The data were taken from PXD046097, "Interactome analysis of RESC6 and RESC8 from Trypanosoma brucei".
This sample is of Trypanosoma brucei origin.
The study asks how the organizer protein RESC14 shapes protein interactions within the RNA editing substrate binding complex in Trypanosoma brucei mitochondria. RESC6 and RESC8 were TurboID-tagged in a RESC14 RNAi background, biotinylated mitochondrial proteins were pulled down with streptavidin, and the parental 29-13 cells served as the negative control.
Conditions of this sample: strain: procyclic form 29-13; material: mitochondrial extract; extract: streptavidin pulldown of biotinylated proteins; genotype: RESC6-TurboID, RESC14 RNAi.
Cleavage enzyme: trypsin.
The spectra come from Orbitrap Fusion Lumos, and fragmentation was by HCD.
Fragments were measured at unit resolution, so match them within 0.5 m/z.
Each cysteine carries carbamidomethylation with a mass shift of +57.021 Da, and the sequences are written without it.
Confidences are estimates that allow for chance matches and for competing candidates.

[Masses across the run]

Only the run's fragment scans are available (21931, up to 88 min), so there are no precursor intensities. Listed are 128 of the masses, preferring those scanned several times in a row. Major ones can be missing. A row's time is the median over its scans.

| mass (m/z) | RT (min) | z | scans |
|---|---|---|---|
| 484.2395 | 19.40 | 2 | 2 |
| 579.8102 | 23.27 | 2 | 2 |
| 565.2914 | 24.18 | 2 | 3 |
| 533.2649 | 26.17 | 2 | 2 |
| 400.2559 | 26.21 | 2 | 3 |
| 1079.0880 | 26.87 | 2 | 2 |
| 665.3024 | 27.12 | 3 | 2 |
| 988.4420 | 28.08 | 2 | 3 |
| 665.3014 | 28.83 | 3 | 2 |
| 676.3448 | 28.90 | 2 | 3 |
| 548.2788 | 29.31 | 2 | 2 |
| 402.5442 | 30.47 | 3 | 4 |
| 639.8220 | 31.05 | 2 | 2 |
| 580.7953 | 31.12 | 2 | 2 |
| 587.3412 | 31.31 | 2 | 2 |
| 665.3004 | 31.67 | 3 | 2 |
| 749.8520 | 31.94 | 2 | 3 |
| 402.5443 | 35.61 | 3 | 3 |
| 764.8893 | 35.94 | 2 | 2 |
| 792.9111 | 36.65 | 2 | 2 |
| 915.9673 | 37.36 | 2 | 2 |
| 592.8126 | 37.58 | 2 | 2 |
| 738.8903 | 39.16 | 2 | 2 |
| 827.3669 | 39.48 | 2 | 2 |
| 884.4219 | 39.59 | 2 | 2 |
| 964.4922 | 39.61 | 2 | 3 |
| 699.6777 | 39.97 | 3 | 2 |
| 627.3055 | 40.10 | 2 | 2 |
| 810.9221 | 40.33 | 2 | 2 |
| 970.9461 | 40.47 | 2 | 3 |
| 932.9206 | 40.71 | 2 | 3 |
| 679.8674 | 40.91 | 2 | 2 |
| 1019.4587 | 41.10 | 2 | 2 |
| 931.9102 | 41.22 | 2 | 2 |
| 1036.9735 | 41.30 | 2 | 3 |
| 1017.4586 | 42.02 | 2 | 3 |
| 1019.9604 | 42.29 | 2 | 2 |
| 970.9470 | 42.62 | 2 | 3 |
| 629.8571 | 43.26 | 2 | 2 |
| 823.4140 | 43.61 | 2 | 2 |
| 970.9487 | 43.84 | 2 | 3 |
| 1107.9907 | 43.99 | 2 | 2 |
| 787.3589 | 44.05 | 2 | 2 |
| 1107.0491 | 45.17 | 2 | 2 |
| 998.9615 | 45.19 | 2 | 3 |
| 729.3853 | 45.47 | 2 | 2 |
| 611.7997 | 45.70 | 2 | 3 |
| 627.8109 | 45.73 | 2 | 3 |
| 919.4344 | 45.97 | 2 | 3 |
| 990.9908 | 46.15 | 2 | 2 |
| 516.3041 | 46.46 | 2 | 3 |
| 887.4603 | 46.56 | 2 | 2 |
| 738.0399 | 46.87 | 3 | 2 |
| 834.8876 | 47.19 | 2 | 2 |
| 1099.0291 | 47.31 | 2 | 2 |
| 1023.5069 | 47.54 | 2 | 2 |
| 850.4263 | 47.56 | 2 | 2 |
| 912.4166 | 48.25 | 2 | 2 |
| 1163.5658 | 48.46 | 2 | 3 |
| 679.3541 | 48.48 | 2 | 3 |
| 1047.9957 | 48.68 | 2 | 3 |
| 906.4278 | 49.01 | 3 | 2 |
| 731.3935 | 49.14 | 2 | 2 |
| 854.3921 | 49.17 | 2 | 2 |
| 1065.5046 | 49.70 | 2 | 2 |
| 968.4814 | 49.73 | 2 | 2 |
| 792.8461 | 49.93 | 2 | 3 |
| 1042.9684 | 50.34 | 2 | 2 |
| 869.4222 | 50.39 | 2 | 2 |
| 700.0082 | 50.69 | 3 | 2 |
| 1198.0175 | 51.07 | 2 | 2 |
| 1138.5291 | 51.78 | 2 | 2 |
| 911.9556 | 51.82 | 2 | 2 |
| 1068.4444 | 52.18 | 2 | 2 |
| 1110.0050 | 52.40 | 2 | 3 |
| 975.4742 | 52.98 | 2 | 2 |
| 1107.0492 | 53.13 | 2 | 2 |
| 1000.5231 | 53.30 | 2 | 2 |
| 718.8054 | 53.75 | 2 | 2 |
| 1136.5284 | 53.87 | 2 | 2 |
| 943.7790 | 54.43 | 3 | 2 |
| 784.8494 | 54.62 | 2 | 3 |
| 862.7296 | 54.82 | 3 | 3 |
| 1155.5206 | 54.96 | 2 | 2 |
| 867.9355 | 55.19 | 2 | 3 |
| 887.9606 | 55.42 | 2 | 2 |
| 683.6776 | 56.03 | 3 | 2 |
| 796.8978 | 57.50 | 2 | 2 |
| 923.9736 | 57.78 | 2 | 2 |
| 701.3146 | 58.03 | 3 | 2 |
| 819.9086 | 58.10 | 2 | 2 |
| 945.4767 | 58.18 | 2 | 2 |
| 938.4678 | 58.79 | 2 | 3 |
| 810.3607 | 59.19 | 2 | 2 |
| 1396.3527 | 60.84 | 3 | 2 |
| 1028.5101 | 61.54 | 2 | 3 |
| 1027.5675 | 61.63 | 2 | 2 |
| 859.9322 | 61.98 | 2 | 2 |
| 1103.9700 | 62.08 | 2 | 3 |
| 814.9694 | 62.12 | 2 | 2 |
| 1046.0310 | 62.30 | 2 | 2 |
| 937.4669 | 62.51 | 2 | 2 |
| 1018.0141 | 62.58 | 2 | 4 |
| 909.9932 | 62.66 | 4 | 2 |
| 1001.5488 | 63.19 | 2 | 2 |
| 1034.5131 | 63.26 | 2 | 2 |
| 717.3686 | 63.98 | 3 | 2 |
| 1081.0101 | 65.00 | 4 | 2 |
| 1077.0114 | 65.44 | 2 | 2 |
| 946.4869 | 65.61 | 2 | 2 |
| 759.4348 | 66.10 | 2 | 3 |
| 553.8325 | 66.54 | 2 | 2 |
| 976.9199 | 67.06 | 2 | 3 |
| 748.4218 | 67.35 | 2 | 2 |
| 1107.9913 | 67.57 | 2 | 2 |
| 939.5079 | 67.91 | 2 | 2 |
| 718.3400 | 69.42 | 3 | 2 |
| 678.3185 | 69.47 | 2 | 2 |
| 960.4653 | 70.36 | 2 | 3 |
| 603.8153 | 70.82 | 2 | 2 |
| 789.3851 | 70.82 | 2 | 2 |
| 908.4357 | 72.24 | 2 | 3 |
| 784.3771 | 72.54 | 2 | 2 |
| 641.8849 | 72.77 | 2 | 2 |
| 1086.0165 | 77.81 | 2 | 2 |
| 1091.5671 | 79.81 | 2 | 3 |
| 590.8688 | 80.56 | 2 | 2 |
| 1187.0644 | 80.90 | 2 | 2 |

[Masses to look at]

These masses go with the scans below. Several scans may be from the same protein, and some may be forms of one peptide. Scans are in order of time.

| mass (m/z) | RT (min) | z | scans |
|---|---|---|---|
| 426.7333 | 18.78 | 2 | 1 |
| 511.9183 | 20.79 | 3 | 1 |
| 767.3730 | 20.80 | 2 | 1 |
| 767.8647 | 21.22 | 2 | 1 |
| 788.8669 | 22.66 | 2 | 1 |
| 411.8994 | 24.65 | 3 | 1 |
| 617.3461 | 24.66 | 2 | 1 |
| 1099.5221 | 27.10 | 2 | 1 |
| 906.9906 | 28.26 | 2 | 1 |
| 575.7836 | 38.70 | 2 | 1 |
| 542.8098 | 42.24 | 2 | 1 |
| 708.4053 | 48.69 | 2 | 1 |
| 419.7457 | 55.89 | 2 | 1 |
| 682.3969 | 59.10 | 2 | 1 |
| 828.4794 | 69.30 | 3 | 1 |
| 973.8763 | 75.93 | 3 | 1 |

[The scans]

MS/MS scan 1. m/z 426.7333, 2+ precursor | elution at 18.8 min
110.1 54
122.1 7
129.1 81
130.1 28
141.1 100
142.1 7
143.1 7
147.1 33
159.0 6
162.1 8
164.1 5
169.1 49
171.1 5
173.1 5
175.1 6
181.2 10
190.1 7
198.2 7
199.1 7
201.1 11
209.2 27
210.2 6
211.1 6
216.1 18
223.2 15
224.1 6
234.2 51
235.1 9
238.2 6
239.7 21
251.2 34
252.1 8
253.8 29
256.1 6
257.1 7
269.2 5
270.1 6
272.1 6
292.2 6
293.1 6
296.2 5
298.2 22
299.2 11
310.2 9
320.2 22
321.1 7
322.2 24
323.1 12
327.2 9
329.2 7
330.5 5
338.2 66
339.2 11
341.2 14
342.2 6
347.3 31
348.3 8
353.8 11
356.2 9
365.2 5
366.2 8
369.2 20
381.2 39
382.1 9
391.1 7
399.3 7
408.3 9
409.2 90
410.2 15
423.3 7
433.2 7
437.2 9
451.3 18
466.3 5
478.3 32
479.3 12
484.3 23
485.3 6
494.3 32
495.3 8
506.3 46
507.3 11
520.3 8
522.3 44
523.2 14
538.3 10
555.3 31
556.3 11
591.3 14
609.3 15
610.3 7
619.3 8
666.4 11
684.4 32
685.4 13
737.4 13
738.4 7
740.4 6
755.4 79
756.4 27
First choice: PAEAHLSK
Match confidence: 99%
Could also be: none
Marked peaks:
| m/z | ion |
|---|---|
| 110.1 | H immonium |
| 129.1 | y(1)-H2O |
| 141.1 | a(2) |
| 147.1 | y(1) |
| 169.1 | b(2) |
| 216.1 | y(2)-H2O |
| 234.2 | y(2) |
| 270.1 | a(3) |
| 298.2 | b(3) |
| 329.2 | y(3)-H2O |
| 347.3 | y(3) |
| 369.2 | b(4) |
| 466.3 | y(4)-H2O |
| 484.3 | y(4) |
| 485.3 | y(4) M+1 |
| 506.3 | b(5) |
| 507.3 | b(5) M+1 |
| 538.3 | y(5)-NH3 |
| 555.3 | y(5) |
| 556.3 | y(5) M+1 |
| 591.3 | a(6) |
| 619.3 | b(6) |
| 666.4 | y(6)-H2O |
| 684.4 | y(6) |
| 685.4 | y(6) M+1 |
| 737.4 | y(7)-H2O |
| 755.4 | y(7) |
| 756.4 | y(7) M+1 |

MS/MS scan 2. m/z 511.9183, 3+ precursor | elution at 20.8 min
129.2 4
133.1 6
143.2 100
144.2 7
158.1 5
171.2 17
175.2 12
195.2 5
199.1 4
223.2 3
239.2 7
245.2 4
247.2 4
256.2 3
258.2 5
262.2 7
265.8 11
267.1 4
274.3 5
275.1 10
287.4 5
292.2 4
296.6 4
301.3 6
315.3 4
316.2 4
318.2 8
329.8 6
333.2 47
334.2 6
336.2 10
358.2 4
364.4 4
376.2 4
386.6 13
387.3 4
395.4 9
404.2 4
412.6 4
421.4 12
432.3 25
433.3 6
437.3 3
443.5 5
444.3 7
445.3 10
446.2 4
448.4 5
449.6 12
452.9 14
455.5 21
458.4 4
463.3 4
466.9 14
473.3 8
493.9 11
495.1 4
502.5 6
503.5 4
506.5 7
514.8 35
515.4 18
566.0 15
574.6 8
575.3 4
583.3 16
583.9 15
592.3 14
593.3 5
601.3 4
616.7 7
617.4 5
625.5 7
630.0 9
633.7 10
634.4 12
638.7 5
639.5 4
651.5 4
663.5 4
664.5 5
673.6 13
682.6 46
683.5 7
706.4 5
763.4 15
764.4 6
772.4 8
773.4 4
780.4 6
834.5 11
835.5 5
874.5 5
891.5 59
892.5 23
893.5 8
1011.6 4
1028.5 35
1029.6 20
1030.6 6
First choice: GLPTHHGAGNCVASR
Match confidence: 99%
Could also be: none
Marked peaks:
| m/z | ion |
|---|---|
| 143.2 | a(2) |
| 171.2 | b(2) |
| 175.2 | y(1) |
| 262.2 | y(2) |
| 316.2 | y(3)-NH3 |
| 333.2 | y(3) |
| 386.6 | b(8)++ |
| 432.3 | y(4) |
| 433.3 | y(4) M+1 |
| 455.5 | y(13)+++ |
| 514.8 | y(10)++ |
| 583.3 | y(11)++ |
| 592.3 | y(5) |
| 593.3 | y(5) M+1 |
| 601.3 | b(12)++ |
| 633.7 | y(12)++ |
| 682.6 | y(13)++ |
| 706.4 | y(6) |
| 763.4 | y(7) |
| 764.4 | y(7) M+1 |
| 834.5 | y(8) |
| 835.5 | y(8) M+1 |
| 891.5 | y(9) |
| 892.5 | y(9) M+1 |
| 1028.5 | y(10) |
| 1029.6 | y(10) M+1 |

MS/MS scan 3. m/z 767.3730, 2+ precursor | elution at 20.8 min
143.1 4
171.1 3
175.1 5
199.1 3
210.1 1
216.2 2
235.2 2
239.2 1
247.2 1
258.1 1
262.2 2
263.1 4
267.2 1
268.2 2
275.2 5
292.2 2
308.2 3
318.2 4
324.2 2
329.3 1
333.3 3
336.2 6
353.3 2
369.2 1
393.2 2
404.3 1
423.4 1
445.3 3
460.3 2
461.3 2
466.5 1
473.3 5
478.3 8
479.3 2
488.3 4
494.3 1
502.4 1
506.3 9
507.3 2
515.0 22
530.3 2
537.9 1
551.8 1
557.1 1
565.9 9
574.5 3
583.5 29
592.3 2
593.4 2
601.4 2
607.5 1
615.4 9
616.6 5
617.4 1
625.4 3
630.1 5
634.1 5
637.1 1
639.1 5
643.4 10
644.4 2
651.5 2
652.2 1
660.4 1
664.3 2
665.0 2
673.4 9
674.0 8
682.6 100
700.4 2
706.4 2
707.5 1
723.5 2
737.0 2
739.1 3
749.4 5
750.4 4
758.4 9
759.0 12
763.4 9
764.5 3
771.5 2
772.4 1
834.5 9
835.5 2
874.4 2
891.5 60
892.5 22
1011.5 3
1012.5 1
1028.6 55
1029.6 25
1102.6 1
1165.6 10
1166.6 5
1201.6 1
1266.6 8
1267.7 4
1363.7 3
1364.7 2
The same neutral mass as scan 2, in a different charge state and at about the same time. Recurring here: scan 2's y(7), y(8), y(9), y(10), y(10)++, y(11)++, y(12)++ and y(13)++.
First choice: GLPTHHGAGNCVASR
Match confidence: 99%
Could also be: none
Marked peaks:
| m/z | ion |
|---|---|
| 143.1 | a(2) |
| 171.1 | b(2) |
| 175.1 | y(1) |
| 333.3 | y(3) |
| 478.3 | a(5) |
| 488.3 | b(5)-H2O |
| 506.3 | b(5) |
| 507.3 | b(5) M+1 |
| 515.0 | y(10)++ |
| 583.5 | y(11)++ |
| 615.4 | a(6) |
| 625.4 | b(6)-H2O |
| 634.1 | y(12)++ |
| 643.4 | b(6) |
| 644.4 | b(6) M+1 |
| 673.4 | y(13)-H2O++ |
| 682.6 | y(13)++ |
| 739.1 | y(14)++ |
| 758.4 | precursor-H2O++ |
| 763.4 | y(7) |
| 764.5 | y(7) M+1 |
| 771.5 | b(8) |
| 772.4 | b(8) M+1 |
| 834.5 | y(8) |
| 835.5 | y(8) M+1 |
| 891.5 | y(9) |
| 892.5 | y(9) M+1 |
| 1011.5 | y(10)-NH3 |
| 1012.5 | y(10)-NH3 M+1 |
| 1028.6 | y(10) |
| 1029.6 | y(10) M+1 |
| 1165.6 | y(11) |
| 1166.6 | y(11) M+1 |
| 1266.6 | y(12) |
| 1267.7 | y(12) M+1 |
| 1363.7 | y(13) |
| 1364.7 | y(13) M+1 |

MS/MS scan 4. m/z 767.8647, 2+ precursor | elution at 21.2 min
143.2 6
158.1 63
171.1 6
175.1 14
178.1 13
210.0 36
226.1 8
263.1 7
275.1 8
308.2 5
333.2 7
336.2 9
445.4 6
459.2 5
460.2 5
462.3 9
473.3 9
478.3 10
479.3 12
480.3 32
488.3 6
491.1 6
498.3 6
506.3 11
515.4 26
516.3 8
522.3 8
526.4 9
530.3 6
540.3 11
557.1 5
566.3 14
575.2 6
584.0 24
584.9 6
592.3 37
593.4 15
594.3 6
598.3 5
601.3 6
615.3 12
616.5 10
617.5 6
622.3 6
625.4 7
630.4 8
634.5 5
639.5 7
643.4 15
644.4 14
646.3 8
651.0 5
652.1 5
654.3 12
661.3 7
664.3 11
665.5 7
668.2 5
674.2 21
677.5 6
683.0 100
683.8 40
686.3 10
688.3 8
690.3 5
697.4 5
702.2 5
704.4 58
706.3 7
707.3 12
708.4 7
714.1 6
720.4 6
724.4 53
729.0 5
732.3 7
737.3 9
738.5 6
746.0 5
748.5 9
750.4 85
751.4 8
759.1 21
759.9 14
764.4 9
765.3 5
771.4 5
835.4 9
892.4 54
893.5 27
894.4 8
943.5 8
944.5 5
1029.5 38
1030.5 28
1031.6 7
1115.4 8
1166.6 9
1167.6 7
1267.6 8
Relative to scan 2, the neutral mass is about 0.98 Da heavier. The peaks in common include that scan's b(2), y(1), y(3), y(5) and y(13)++.
First choice: GLPTHHGAGN[Deamidated]CVASR
Match confidence: 98%
Could also be: none
Marked peaks:
| m/z | ion |
|---|---|
| 143.2 | a(2) |
| 158.1 | y(1)-NH3 |
| 171.1 | b(2) |
| 175.1 | y(1) |
| 333.2 | y(3) |
| 478.3 | a(5) |
| 488.3 | b(5)-H2O |
| 506.3 | b(5) |
| 515.4 | y(10)++ |
| 584.0 | y(11)++ |
| 592.3 | y(5) |
| 593.4 | y(5) M+1 |
| 615.3 | a(6) |
| 625.4 | b(6)-H2O |
| 634.5 | y(12)++ |
| 643.4 | b(6) |
| 683.0 | y(13)++ |
| 690.3 | y(6)-NH3 |
| 707.3 | y(6) |
| 708.4 | y(6) M+1 |
| 759.1 | precursor-H2O++ |
| 764.4 | y(7) |
| 765.3 | y(7) M+1 |
| 771.4 | b(8) |
| 835.4 | y(8) |
| 892.4 | y(9) |
| 893.5 | y(9) M+1 |
| 943.5 | b(10) |
| 944.5 | b(10) M+1 |
| 1029.5 | y(10) |
| 1030.5 | y(10) M+1 |
| 1166.6 | y(11) |
| 1167.6 | y(11) M+1 |
| 1267.6 | y(12) |

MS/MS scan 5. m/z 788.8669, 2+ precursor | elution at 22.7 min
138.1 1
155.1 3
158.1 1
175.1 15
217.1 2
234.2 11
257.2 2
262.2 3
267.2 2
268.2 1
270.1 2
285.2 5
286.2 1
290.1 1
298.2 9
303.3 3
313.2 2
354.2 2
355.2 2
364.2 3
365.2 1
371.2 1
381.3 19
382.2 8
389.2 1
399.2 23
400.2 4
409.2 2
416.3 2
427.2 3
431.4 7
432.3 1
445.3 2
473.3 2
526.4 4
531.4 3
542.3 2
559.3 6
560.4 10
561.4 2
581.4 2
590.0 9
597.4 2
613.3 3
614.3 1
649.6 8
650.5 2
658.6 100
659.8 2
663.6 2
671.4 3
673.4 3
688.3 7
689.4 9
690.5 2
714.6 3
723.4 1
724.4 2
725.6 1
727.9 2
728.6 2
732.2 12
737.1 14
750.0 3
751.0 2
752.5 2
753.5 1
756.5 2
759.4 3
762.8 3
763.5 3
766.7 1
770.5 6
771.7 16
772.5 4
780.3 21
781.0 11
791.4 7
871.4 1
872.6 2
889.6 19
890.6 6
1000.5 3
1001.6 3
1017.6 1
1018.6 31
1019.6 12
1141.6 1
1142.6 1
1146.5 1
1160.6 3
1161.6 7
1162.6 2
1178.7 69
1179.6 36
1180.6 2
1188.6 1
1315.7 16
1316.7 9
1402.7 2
First choice: NFHCEVTEEQKR
Match confidence: 99%
Could also be: none
Marked peaks:
| m/z | ion |
|---|---|
| 175.1 | y(1) |
| 234.2 | a(2) |
| 262.2 | b(2) |
| 285.2 | y(2)-H2O |
| 303.3 | y(2) |
| 381.3 | b(3)-H2O |
| 399.2 | b(3) |
| 400.2 | b(3) M+1 |
| 431.4 | y(3) |
| 432.3 | y(3) M+1 |
| 445.3 | y(7)++ |
| 531.4 | a(4) |
| 559.3 | b(4) |
| 560.4 | y(4) |
| 561.4 | y(4) M+1 |
| 590.0 | y(9)++ |
| 649.6 | y(10)-H2O++ |
| 658.6 | y(10)++ |
| 688.3 | b(5) |
| 689.4 | y(5) |
| 690.5 | y(5) M+1 |
| 732.2 | y(11)++ |
| 759.4 | a(6) |
| 770.5 | b(6)-NH3 |
| 889.6 | y(7) |
| 890.6 | y(7) M+1 |
| 1018.6 | y(8) |
| 1019.6 | y(8) M+1 |
| 1160.6 | y(9)-H2O |
| 1161.6 | y(9)-NH3 |
| 1162.6 | y(9)-NH3 M+1 |
| 1178.7 | y(9) |
| 1179.6 | y(9) M+1 |
| 1315.7 | y(10) |
| 1316.7 | y(10) M+1 |

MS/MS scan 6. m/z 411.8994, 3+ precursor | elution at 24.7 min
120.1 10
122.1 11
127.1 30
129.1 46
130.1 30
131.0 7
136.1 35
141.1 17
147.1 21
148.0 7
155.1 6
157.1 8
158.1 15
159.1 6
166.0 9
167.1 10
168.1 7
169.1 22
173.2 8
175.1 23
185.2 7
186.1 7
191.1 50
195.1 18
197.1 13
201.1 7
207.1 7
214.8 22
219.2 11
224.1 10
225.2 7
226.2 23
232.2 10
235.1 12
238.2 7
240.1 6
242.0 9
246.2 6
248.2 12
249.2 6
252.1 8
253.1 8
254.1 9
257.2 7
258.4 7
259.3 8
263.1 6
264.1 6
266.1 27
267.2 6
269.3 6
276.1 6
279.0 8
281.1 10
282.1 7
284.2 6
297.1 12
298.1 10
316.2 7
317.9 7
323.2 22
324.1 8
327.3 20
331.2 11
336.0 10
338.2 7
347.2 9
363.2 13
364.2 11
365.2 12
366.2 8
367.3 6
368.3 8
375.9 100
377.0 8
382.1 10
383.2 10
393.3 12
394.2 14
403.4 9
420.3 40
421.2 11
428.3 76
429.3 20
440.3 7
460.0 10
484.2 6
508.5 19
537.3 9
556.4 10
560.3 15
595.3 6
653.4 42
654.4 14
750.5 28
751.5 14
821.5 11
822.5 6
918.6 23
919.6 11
First choice: M[Oxidation]APPAPPKPVGR
Match confidence: 99%
Could also be: none
Marked peaks:
| m/z | ion |
|---|---|
| 120.1 | a(1) |
| 157.1 | y(1)-H2O |
| 158.1 | y(1)-NH3 |
| 175.1 | y(1) |
| 191.1 | a(2) |
| 201.1 | b(2)-H2O |
| 214.8 | y(4)++ |
| 219.2 | b(2) |
| 232.2 | y(2) |
| 316.2 | b(3) |
| 327.3 | y(6)++ |
| 331.2 | y(3) |
| 375.9 | y(7)++ |
| 428.3 | y(4) |
| 429.3 | y(4) M+1 |
| 460.0 | y(9)++ |
| 484.2 | b(5) |
| 508.5 | y(10)++ |
| 556.4 | y(5) |
| 653.4 | y(6) |
| 654.4 | y(6) M+1 |
| 750.5 | y(7) |
| 751.5 | y(7) M+1 |
| 821.5 | y(8) |
| 822.5 | y(8) M+1 |
| 918.6 | y(9) |
| 919.6 | y(9) M+1 |

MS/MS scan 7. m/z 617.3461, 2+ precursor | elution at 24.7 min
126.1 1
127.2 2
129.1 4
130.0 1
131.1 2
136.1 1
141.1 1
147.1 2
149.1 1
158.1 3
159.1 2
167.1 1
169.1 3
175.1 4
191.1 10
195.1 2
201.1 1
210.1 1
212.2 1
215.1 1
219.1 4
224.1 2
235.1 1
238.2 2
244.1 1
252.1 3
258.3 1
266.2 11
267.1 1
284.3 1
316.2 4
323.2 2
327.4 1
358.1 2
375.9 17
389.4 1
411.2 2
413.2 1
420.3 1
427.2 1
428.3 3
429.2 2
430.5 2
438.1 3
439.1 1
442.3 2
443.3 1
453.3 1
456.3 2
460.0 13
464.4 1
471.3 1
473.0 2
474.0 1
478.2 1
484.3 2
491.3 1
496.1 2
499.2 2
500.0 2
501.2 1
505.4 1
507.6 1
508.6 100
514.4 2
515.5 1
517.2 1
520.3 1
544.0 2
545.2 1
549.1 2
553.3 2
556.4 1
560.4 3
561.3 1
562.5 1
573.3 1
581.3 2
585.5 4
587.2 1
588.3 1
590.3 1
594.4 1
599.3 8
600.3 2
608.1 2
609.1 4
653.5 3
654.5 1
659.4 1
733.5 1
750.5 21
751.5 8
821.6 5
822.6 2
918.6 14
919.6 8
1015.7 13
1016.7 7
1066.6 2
Same neutral mass as scan 6, in a different charge state and at about the same time. The peaks in common include scan 6's y(4), y(6), y(7), y(7)++, y(8), y(9), y(9)++ and y(10)++.
First choice: M[Oxidation]APPAPPKPVGR
Match confidence: 99%
Could also be: none
Marked peaks:
| m/z | ion |
|---|---|
| 158.1 | y(1)-NH3 |
| 175.1 | y(1) |
| 191.1 | a(2) |
| 219.1 | b(2) |
| 316.2 | b(3) |
| 375.9 | y(7)++ |
| 428.3 | y(4) |
| 460.0 | y(9)++ |
| 484.3 | b(5) |
| 508.6 | y(10)++ |
| 544.0 | y(11)++ |
| 653.5 | y(6) |
| 654.5 | y(6) M+1 |
| 750.5 | y(7) |
| 751.5 | y(7) M+1 |
| 821.6 | y(8) |
| 822.6 | y(8) M+1 |
| 918.6 | y(9) |
| 919.6 | y(9) M+1 |
| 1015.7 | y(10) |
| 1016.7 | y(10) M+1 |

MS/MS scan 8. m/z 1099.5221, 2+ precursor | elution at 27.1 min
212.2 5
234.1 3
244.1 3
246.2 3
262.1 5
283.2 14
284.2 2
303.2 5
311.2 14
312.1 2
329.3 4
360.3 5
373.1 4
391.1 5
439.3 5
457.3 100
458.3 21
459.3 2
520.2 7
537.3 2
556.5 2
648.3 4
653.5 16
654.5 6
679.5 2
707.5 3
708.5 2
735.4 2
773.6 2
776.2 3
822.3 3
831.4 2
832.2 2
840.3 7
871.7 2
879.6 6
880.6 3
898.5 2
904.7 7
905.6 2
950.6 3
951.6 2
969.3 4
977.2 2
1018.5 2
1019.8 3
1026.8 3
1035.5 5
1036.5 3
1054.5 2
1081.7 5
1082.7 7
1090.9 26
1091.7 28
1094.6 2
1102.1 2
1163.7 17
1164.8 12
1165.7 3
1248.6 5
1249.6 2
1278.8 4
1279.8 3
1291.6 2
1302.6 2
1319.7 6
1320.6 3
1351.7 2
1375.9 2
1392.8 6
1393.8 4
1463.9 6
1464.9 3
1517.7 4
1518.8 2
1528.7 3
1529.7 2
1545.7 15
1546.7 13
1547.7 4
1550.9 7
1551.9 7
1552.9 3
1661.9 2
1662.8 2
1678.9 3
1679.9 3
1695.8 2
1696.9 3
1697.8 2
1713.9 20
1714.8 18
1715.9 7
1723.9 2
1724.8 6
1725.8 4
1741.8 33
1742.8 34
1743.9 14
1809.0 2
First choice: CTEEQSANDGRAPEPVPGGVK
Match confidence: 90%
Could also be: none
Marked peaks:
| m/z | ion |
|---|---|
| 234.1 | a(2) |
| 244.1 | b(2)-H2O |
| 246.2 | y(2) |
| 262.1 | b(2) |
| 303.2 | y(3) |
| 360.3 | y(4) |
| 373.1 | b(3)-H2O |
| 391.1 | b(3) |
| 439.3 | y(5)-H2O |
| 457.3 | y(5) |
| 458.3 | y(5) M+1 |
| 520.2 | b(4) |
| 556.5 | y(6) |
| 648.3 | b(5) |
| 653.5 | y(7) |
| 654.5 | y(7) M+1 |
| 707.5 | a(6) |
| 735.4 | b(6) |
| 879.6 | y(9) |
| 880.6 | y(9) M+1 |
| 950.6 | y(10) |
| 951.6 | y(10) M+1 |
| 1018.5 | b(9)-NH3 |
| 1035.5 | b(9) |
| 1036.5 | b(9) M+1 |
| 1090.9 | precursor-H2O++ |
| 1163.7 | y(12) |
| 1164.8 | y(12) M+1 |
| 1248.6 | b(11) |
| 1249.6 | b(11) M+1 |
| 1278.8 | y(13) |
| 1279.8 | y(13) M+1 |
| 1291.6 | a(12) |
| 1302.6 | b(12)-NH3 |
| 1319.7 | b(12) |
| 1320.6 | b(12) M+1 |
| 1392.8 | y(14) |
| 1393.8 | y(14) M+1 |
| 1463.9 | y(15) |
| 1464.9 | y(15) M+1 |
| 1517.7 | a(14) |
| 1528.7 | b(14)-NH3 |
| 1529.7 | b(14)-NH3 M+1 |
| 1545.7 | b(14) |
| 1546.7 | b(14) M+1 |
| 1550.9 | y(16) |
| 1551.9 | y(16) M+1 |
| 1661.9 | y(17)-NH3 |
| 1662.8 | y(17)-NH3 M+1 |
| 1678.9 | y(17) |
| 1679.9 | y(17) M+1 |
| 1713.9 | a(16) |
| 1723.9 | b(16)-H2O |
| 1724.8 | b(16)-NH3 |
| 1725.8 | b(16)-NH3 M+1 |
| 1741.8 | b(16) |
| 1742.8 | b(16) M+1 |

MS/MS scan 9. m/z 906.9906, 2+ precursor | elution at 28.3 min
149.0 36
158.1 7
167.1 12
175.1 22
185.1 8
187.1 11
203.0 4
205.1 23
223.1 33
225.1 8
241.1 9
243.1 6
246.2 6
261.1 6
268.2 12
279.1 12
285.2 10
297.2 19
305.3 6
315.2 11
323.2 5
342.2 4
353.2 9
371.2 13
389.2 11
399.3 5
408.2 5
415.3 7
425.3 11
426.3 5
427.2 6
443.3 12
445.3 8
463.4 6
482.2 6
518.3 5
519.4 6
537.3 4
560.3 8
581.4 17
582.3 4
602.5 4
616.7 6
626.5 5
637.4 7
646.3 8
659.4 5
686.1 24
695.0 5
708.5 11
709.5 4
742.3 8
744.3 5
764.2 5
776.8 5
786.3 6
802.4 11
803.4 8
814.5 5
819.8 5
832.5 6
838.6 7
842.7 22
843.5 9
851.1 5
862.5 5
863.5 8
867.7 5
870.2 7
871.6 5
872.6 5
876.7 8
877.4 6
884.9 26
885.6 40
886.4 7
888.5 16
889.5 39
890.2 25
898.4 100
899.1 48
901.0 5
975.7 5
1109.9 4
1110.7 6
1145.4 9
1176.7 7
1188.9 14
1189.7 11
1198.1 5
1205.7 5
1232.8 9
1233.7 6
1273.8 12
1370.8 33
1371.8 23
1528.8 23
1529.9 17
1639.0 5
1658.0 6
First choice: KRGTPPPIQQEVGYSR
Match confidence: 99%
Could also be: none
Marked peaks:
| m/z | ion |
|---|---|
| 158.1 | y(1)-NH3 |
| 175.1 | y(1) |
| 268.2 | b(2)-NH3 |
| 285.2 | b(2) |
| 342.2 | b(3) |
| 408.2 | y(3)-NH3 |
| 415.3 | a(4) |
| 425.3 | y(3) or b(4)-H2O |
| 443.3 | b(4) |
| 482.2 | y(4) |
| 581.4 | y(5) |
| 582.3 | y(5) M+1 |
| 637.4 | b(6) |
| 686.1 | y(12)++ or b(13)-H2O++ |
| 838.6 | y(7) |
| 898.4 | precursor-H2O++ |
| 975.7 | b(9) |
| 1176.7 | y(10) |
| 1232.8 | b(11) |
| 1233.7 | b(11) M+1 |
| 1273.8 | y(11) |
| 1370.8 | y(12) |
| 1528.8 | y(14) |
| 1529.9 | y(14) M+1 |
| 1639.0 | b(15) |

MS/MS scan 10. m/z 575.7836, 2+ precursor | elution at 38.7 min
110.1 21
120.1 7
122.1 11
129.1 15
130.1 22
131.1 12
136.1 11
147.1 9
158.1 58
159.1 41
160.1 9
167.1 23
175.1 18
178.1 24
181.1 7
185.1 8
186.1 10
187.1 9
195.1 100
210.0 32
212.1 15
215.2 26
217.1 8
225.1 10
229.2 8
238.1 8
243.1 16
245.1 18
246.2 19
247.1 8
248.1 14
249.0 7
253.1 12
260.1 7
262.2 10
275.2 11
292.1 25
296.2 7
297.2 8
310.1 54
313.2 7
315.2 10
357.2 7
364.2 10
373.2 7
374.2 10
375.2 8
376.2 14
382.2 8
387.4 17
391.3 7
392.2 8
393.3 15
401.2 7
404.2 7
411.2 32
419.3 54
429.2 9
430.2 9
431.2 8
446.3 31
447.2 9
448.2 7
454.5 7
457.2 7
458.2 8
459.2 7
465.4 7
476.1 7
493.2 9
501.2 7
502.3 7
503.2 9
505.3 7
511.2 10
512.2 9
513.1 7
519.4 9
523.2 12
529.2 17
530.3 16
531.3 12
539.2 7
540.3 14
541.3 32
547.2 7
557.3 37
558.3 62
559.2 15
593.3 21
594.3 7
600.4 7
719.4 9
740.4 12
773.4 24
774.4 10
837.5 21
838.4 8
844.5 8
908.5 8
First choice: EIAPM[Oxidation]FPSSR
Match confidence: 99%
Could also be: none
Marked peaks:
| m/z | ion |
|---|---|
| 120.1 | F immonium |
| 158.1 | y(1)-NH3 |
| 175.1 | y(1) |
| 215.2 | a(2) |
| 225.1 | b(2)-H2O |
| 243.1 | b(2) |
| 245.1 | y(2)-NH3 |
| 262.2 | y(2) |
| 296.2 | b(3)-H2O |
| 393.3 | b(4)-H2O |
| 411.2 | b(4) |
| 419.3 | y(7)++ |
| 429.2 | y(4)-NH3 |
| 446.3 | y(4) |
| 447.2 | y(4) M+1 |
| 540.3 | b(5)-H2O |
| 558.3 | b(5) |
| 559.2 | b(5) M+1 |
| 593.3 | y(5) |
| 594.3 | y(5) M+1 |
| 740.4 | y(6) |
| 837.5 | y(7) |
| 838.4 | y(7) M+1 |
| 908.5 | y(8) |

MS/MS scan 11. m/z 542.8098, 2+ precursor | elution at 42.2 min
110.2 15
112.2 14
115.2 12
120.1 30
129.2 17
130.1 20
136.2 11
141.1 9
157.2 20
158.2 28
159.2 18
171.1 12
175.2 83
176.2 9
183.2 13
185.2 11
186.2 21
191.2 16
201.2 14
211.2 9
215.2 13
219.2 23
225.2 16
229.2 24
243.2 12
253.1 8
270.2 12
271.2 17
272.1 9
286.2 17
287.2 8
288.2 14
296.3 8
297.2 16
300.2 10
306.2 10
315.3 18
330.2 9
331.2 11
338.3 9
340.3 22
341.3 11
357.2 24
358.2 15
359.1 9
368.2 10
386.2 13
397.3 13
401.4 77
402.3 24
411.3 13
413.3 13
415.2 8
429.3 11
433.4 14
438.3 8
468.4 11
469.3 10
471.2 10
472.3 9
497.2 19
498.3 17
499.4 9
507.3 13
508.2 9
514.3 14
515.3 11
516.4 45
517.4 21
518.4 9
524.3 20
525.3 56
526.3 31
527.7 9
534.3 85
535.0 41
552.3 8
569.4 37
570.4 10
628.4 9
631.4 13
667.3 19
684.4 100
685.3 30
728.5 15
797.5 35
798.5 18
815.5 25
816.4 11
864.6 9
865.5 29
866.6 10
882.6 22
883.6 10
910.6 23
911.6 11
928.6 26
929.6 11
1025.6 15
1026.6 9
First choice: RLSPDDLLR
Match confidence: 99%
Could also be: none
Marked peaks:
| m/z | ion |
|---|---|
| 129.2 | a(1) |
| 157.2 | y(1)-H2O |
| 158.2 | y(1)-NH3 |
| 175.2 | y(1) |
| 253.1 | b(2)-NH3 |
| 270.2 | b(2) |
| 271.2 | y(2)-NH3 |
| 288.2 | y(2) |
| 340.3 | b(3)-NH3 |
| 357.2 | b(3) |
| 401.4 | y(3) |
| 402.3 | y(3) M+1 |
| 516.4 | y(4) |
| 517.4 | y(4) M+1 |
| 534.3 | precursor-H2O++ |
| 552.3 | b(5)-NH3 |
| 569.4 | b(5) |
| 570.4 | b(5) M+1 |
| 631.4 | y(5) |
| 684.4 | b(6) |
| 685.3 | b(6) M+1 |
| 728.5 | y(6) |
| 797.5 | b(7) |
| 815.5 | y(7) |
| 816.4 | y(7) M+1 |
| 910.6 | b(8) |
| 928.6 | y(8) |
| 929.6 | y(8) M+1 |

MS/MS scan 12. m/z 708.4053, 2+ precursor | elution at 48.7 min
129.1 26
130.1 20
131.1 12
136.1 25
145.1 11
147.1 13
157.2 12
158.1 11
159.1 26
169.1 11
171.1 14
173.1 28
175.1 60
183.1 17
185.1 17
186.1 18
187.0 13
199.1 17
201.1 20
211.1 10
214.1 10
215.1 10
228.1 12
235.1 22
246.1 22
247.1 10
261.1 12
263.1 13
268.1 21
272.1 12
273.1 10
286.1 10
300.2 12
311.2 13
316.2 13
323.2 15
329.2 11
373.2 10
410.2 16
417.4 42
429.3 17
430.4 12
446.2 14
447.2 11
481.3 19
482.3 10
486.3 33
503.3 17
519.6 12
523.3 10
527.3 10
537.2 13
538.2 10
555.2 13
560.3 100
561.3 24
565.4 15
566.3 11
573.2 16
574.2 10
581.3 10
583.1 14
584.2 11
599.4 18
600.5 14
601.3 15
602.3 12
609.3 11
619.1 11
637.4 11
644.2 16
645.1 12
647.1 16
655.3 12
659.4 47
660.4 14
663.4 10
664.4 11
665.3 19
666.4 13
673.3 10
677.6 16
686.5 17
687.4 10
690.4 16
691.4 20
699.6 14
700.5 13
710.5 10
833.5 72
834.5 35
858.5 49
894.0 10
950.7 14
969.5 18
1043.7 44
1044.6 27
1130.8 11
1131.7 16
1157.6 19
First choice: ATLSPIPHLPVDR
Match confidence: 99%
Could also be: none
Marked peaks:
| m/z | ion |
|---|---|
| 145.1 | a(2) |
| 157.2 | y(1)-H2O |
| 173.1 | b(2) |
| 175.1 | y(1) |
| 268.1 | b(3)-H2O |
| 272.1 | y(2)-H2O |
| 373.2 | b(4) |
| 417.4 | y(7)++ |
| 486.3 | y(4) |
| 599.4 | y(5) |
| 699.6 | precursor-H2O++ |
| 833.5 | y(7) |
| 834.5 | y(7) M+1 |
| 1043.7 | y(9) |
| 1044.6 | y(9) M+1 |
| 1130.8 | y(10) |

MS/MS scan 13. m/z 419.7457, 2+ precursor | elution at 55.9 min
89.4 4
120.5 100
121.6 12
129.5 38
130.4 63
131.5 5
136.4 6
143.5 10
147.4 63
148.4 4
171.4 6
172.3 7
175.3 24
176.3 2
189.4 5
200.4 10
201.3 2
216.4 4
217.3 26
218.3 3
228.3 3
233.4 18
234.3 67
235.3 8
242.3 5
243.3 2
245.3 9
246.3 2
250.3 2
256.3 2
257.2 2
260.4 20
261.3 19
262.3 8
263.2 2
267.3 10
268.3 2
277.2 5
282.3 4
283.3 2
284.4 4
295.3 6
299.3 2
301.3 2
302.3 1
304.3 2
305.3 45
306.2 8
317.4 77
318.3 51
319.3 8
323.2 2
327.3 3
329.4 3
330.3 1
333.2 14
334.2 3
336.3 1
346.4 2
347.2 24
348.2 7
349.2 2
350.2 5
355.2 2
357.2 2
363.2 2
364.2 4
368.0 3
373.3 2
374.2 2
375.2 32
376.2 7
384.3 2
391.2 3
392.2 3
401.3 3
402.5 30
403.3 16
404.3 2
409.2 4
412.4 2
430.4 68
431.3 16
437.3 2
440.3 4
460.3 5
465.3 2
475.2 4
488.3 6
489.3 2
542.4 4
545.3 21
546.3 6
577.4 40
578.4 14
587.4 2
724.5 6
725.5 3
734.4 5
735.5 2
First choice: NFFLGLK
Match confidence: 99%
Could also be: none
Marked peaks:
| m/z | ion |
|---|---|
| 147.4 | y(1) |
| 234.3 | a(2) |
| 242.3 | y(2)-H2O |
| 245.3 | b(2)-NH3 |
| 260.4 | y(2) |
| 317.4 | y(3) |
| 391.2 | b(3)-H2O |
| 409.2 | b(3) |
| 430.4 | y(4) |
| 431.3 | y(4) M+1 |
| 577.4 | y(5) |
| 578.4 | y(5) M+1 |
| 724.5 | y(6) |
| 725.5 | y(6) M+1 |

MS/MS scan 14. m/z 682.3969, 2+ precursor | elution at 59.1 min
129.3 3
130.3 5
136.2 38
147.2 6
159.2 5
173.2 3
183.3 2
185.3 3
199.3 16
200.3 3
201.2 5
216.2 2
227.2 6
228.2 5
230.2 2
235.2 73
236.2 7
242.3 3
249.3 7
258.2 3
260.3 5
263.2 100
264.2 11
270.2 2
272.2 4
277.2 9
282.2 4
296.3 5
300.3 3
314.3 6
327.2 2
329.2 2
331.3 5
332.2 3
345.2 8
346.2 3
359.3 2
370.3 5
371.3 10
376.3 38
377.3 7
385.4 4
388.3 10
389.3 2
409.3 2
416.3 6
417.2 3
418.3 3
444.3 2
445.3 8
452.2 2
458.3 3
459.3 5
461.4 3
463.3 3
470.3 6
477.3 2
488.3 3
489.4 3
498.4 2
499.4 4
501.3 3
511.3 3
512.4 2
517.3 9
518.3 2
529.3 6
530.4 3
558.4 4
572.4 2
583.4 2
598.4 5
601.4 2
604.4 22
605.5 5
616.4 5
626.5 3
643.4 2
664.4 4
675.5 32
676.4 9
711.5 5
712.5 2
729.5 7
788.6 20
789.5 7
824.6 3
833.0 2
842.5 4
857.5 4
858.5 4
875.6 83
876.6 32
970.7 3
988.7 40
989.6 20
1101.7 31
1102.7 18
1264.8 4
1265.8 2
First choice: VYLISLASEQLK
Match confidence: 99%
Could also be: none
Marked peaks:
| m/z | ion |
|---|---|
| 130.3 | y(1)-NH3 |
| 136.2 | Y immonium |
| 147.2 | y(1) |
| 235.2 | a(2) |
| 242.3 | y(2)-H2O |
| 260.3 | y(2) |
| 263.2 | b(2) |
| 370.3 | y(3)-H2O |
| 371.3 | y(3)-NH3 |
| 376.3 | b(3) |
| 377.3 | b(3) M+1 |
| 388.3 | y(3) |
| 389.3 | y(3) M+1 |
| 461.4 | a(4) |
| 499.4 | y(4)-H2O |
| 517.3 | y(4) |
| 518.3 | y(4) M+1 |
| 558.4 | b(5)-H2O |
| 604.4 | y(5) |
| 605.5 | y(5) M+1 |
| 675.5 | y(6) |
| 676.4 | y(6) M+1 |
| 788.6 | y(7) |
| 789.5 | y(7) M+1 |
| 857.5 | y(8)-H2O |
| 875.6 | y(8) |
| 876.6 | y(8) M+1 |
| 970.7 | y(9)-H2O |
| 988.7 | y(9) |
| 989.6 | y(9) M+1 |
| 1101.7 | y(10) |
| 1102.7 | y(10) M+1 |
| 1264.8 | y(11) |
| 1265.8 | y(11) M+1 |

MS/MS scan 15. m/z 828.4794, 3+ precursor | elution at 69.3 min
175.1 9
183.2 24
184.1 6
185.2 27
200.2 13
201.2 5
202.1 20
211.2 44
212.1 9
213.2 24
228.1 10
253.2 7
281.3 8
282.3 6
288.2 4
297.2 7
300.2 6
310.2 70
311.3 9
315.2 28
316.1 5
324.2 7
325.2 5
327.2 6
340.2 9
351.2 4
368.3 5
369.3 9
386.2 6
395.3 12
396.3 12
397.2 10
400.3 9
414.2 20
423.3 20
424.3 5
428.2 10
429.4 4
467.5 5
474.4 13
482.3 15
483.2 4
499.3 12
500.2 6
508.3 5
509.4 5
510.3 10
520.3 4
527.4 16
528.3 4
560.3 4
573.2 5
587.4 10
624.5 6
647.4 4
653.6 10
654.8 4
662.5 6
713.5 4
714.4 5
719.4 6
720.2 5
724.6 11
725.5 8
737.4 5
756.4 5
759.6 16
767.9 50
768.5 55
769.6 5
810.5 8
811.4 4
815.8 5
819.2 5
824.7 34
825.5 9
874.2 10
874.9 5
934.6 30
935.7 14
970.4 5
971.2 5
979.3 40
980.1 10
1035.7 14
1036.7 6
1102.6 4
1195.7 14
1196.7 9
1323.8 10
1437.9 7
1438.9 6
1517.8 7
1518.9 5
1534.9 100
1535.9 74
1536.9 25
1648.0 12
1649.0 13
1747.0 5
First choice: VLSNLPIVLPNQCTPLHLSVLR
Match confidence: 99%
Could also be: none
Marked peaks:
| m/z | ion |
|---|---|
| 175.1 | y(1) |
| 185.2 | a(2) |
| 213.2 | b(2) |
| 288.2 | y(2) |
| 300.2 | b(3) |
| 369.3 | y(3)-H2O or b(7)++ |
| 396.3 | b(4)-H2O |
| 414.2 | b(4) |
| 474.4 | y(4) |
| 499.3 | a(5) |
| 509.4 | b(5)-H2O |
| 510.3 | b(5)-NH3 |
| 527.4 | b(5) |
| 528.3 | b(5) M+1 |
| 587.4 | y(5) |
| 624.5 | b(6) |
| 662.5 | y(11)++ |
| 724.6 | y(6) |
| 737.4 | b(7) |
| 767.9 | y(13)++ |
| 824.7 | y(14)++ |
| 874.2 | y(15)++ |
| 934.6 | y(8) |
| 935.7 | y(8) M+1 |
| 979.3 | y(17)++ |
| 1035.7 | y(9) |
| 1036.7 | y(9) M+1 |
| 1195.7 | y(10) |
| 1196.7 | y(10) M+1 |
| 1323.8 | y(11) |
| 1437.9 | y(12) |
| 1438.9 | y(12) M+1 |
| 1517.8 | y(13)-NH3 |
| 1518.9 | y(13)-NH3 M+1 |
| 1534.9 | y(13) |
| 1535.9 | y(13) M+1 |
| 1648.0 | y(14) |
| 1649.0 | y(14) M+1 |
| 1747.0 | y(15) |

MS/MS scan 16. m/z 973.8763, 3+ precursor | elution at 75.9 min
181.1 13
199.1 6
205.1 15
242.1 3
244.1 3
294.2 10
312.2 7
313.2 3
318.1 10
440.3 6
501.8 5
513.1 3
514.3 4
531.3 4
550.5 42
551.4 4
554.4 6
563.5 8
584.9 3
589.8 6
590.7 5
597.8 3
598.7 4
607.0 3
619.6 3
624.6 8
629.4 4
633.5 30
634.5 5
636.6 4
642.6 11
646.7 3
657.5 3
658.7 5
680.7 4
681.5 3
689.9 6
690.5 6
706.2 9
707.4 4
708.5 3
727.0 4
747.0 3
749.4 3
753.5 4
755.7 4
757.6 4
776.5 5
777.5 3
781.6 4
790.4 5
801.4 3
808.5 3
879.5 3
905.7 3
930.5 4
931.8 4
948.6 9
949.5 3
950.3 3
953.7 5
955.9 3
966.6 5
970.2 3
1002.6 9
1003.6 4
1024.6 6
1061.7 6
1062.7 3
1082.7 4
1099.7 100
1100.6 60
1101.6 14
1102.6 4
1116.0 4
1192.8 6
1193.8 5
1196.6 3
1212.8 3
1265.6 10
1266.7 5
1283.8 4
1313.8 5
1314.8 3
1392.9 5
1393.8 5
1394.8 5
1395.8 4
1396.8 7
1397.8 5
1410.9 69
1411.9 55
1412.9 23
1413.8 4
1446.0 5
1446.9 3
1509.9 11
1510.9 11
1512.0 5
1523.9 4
First choice: GM[Oxidation]LPVDKPVATASLLPTLPPELQNFVR
Match confidence: 99%
Could also be: none
Marked peaks:
| m/z | ion |
|---|---|
| 205.1 | b(2) |
| 318.1 | b(3) |
| 514.3 | b(5) |
| 550.5 | y(9)++ |
| 563.5 | b(11)++ |
| 629.4 | b(6) |
| 633.5 | b(13)-H2O++ |
| 642.6 | b(13)++ |
| 706.2 | y(12)++ |
| 755.7 | b(15)++ |
| 757.6 | b(7) |
| 776.5 | y(6) |
| 777.5 | y(6) M+1 |
| 948.6 | y(17)++ |
| 953.7 | b(9) |
| 1002.6 | y(8) |
| 1003.6 | y(8) M+1 |
| 1024.6 | b(10) |
| 1099.7 | y(9) |
| 1100.6 | y(9) M+1 |
| 1196.6 | b(12) |
| 1212.8 | y(10) |
| 1265.6 | b(13)-H2O |
| 1283.8 | b(13) |
| 1313.8 | y(11) |
| 1314.8 | y(11) M+1 |
| 1392.9 | y(12)-H2O |
| 1393.8 | y(12)-NH3 |
| 1394.8 | y(12)-NH3 M+1 |
| 1396.8 | b(14) |
| 1397.8 | b(14) M+1 |
| 1410.9 | y(12) |
| 1411.9 | y(12) M+1 |
| 1509.9 | b(15) |
| 1510.9 | b(15) M+1 |
| 1523.9 | y(13) |

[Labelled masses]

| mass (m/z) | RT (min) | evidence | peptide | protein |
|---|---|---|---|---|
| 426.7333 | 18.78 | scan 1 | PAEAHLSK | Uncharacterized protein (Q388Z1) |
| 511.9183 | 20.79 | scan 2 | GLPTHHGAGNCVASR | Uncharacterized protein (Q388Z1) |
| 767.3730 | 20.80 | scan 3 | GLPTHHGAGNCVASR | Uncharacterized protein (Q388Z1) |
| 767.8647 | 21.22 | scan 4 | GLPTHHGAGN[Deamidated]CVASR | Uncharacterized protein (Q388Z1) |
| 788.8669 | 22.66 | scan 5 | NFHCEVTEEQKR | Uncharacterized protein (Q388Z1) |
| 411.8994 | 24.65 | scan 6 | M[Oxidation]APPAPPKPVGR | Uncharacterized protein (Q388Z1) |
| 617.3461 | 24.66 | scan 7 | M[Oxidation]APPAPPKPVGR | Uncharacterized protein (Q388Z1) |
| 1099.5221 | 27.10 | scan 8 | CTEEQSANDGRAPEPVPGGVK | Uncharacterized protein (Q388Z1) |
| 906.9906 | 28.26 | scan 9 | KRGTPPPIQQEVGYSR | Uncharacterized protein (Q388Z1) |
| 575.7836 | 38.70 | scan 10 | EIAPM[Oxidation]FPSSR | Uncharacterized protein (Q38A46) |
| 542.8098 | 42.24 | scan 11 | RLSPDDLLR | Uncharacterized protein (Q388Z1) |
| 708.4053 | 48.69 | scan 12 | ATLSPIPHLPVDR | Uncharacterized protein (Q38A46) |
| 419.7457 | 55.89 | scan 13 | NFFLGLK | Uncharacterized protein (Q388Z1) |
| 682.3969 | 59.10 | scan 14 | VYLISLASEQLK | Uncharacterized protein (Q38A46) |
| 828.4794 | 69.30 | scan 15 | VLSNLPIVLPNQCTPLHLSVLR | Uncharacterized protein (Q38A46) |
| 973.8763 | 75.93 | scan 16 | GM[Oxidation]LPVDKPVATASLLPTLPPELQNFVR | Uncharacterized protein (Q388Z1) |

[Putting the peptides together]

- Scans 1, 2, 3, 4, 5, 6, 7, 8, 9, 11, 13 and 16: 9 peptides of Uncharacterized protein (Tb10.389.1160, Q388Z1). These scans cover residues 190-218, 221-266, 304-318, 390-401, 404-419 and 424-432 of its 850 residues.
- Scans 10, 12, 14 and 15: 4 peptides of Uncharacterized protein (Tb10.6k15.1120, Q38A46). These scans cover residues 627-636, 694-706, 825-846 and 907-918 of its 957 residues.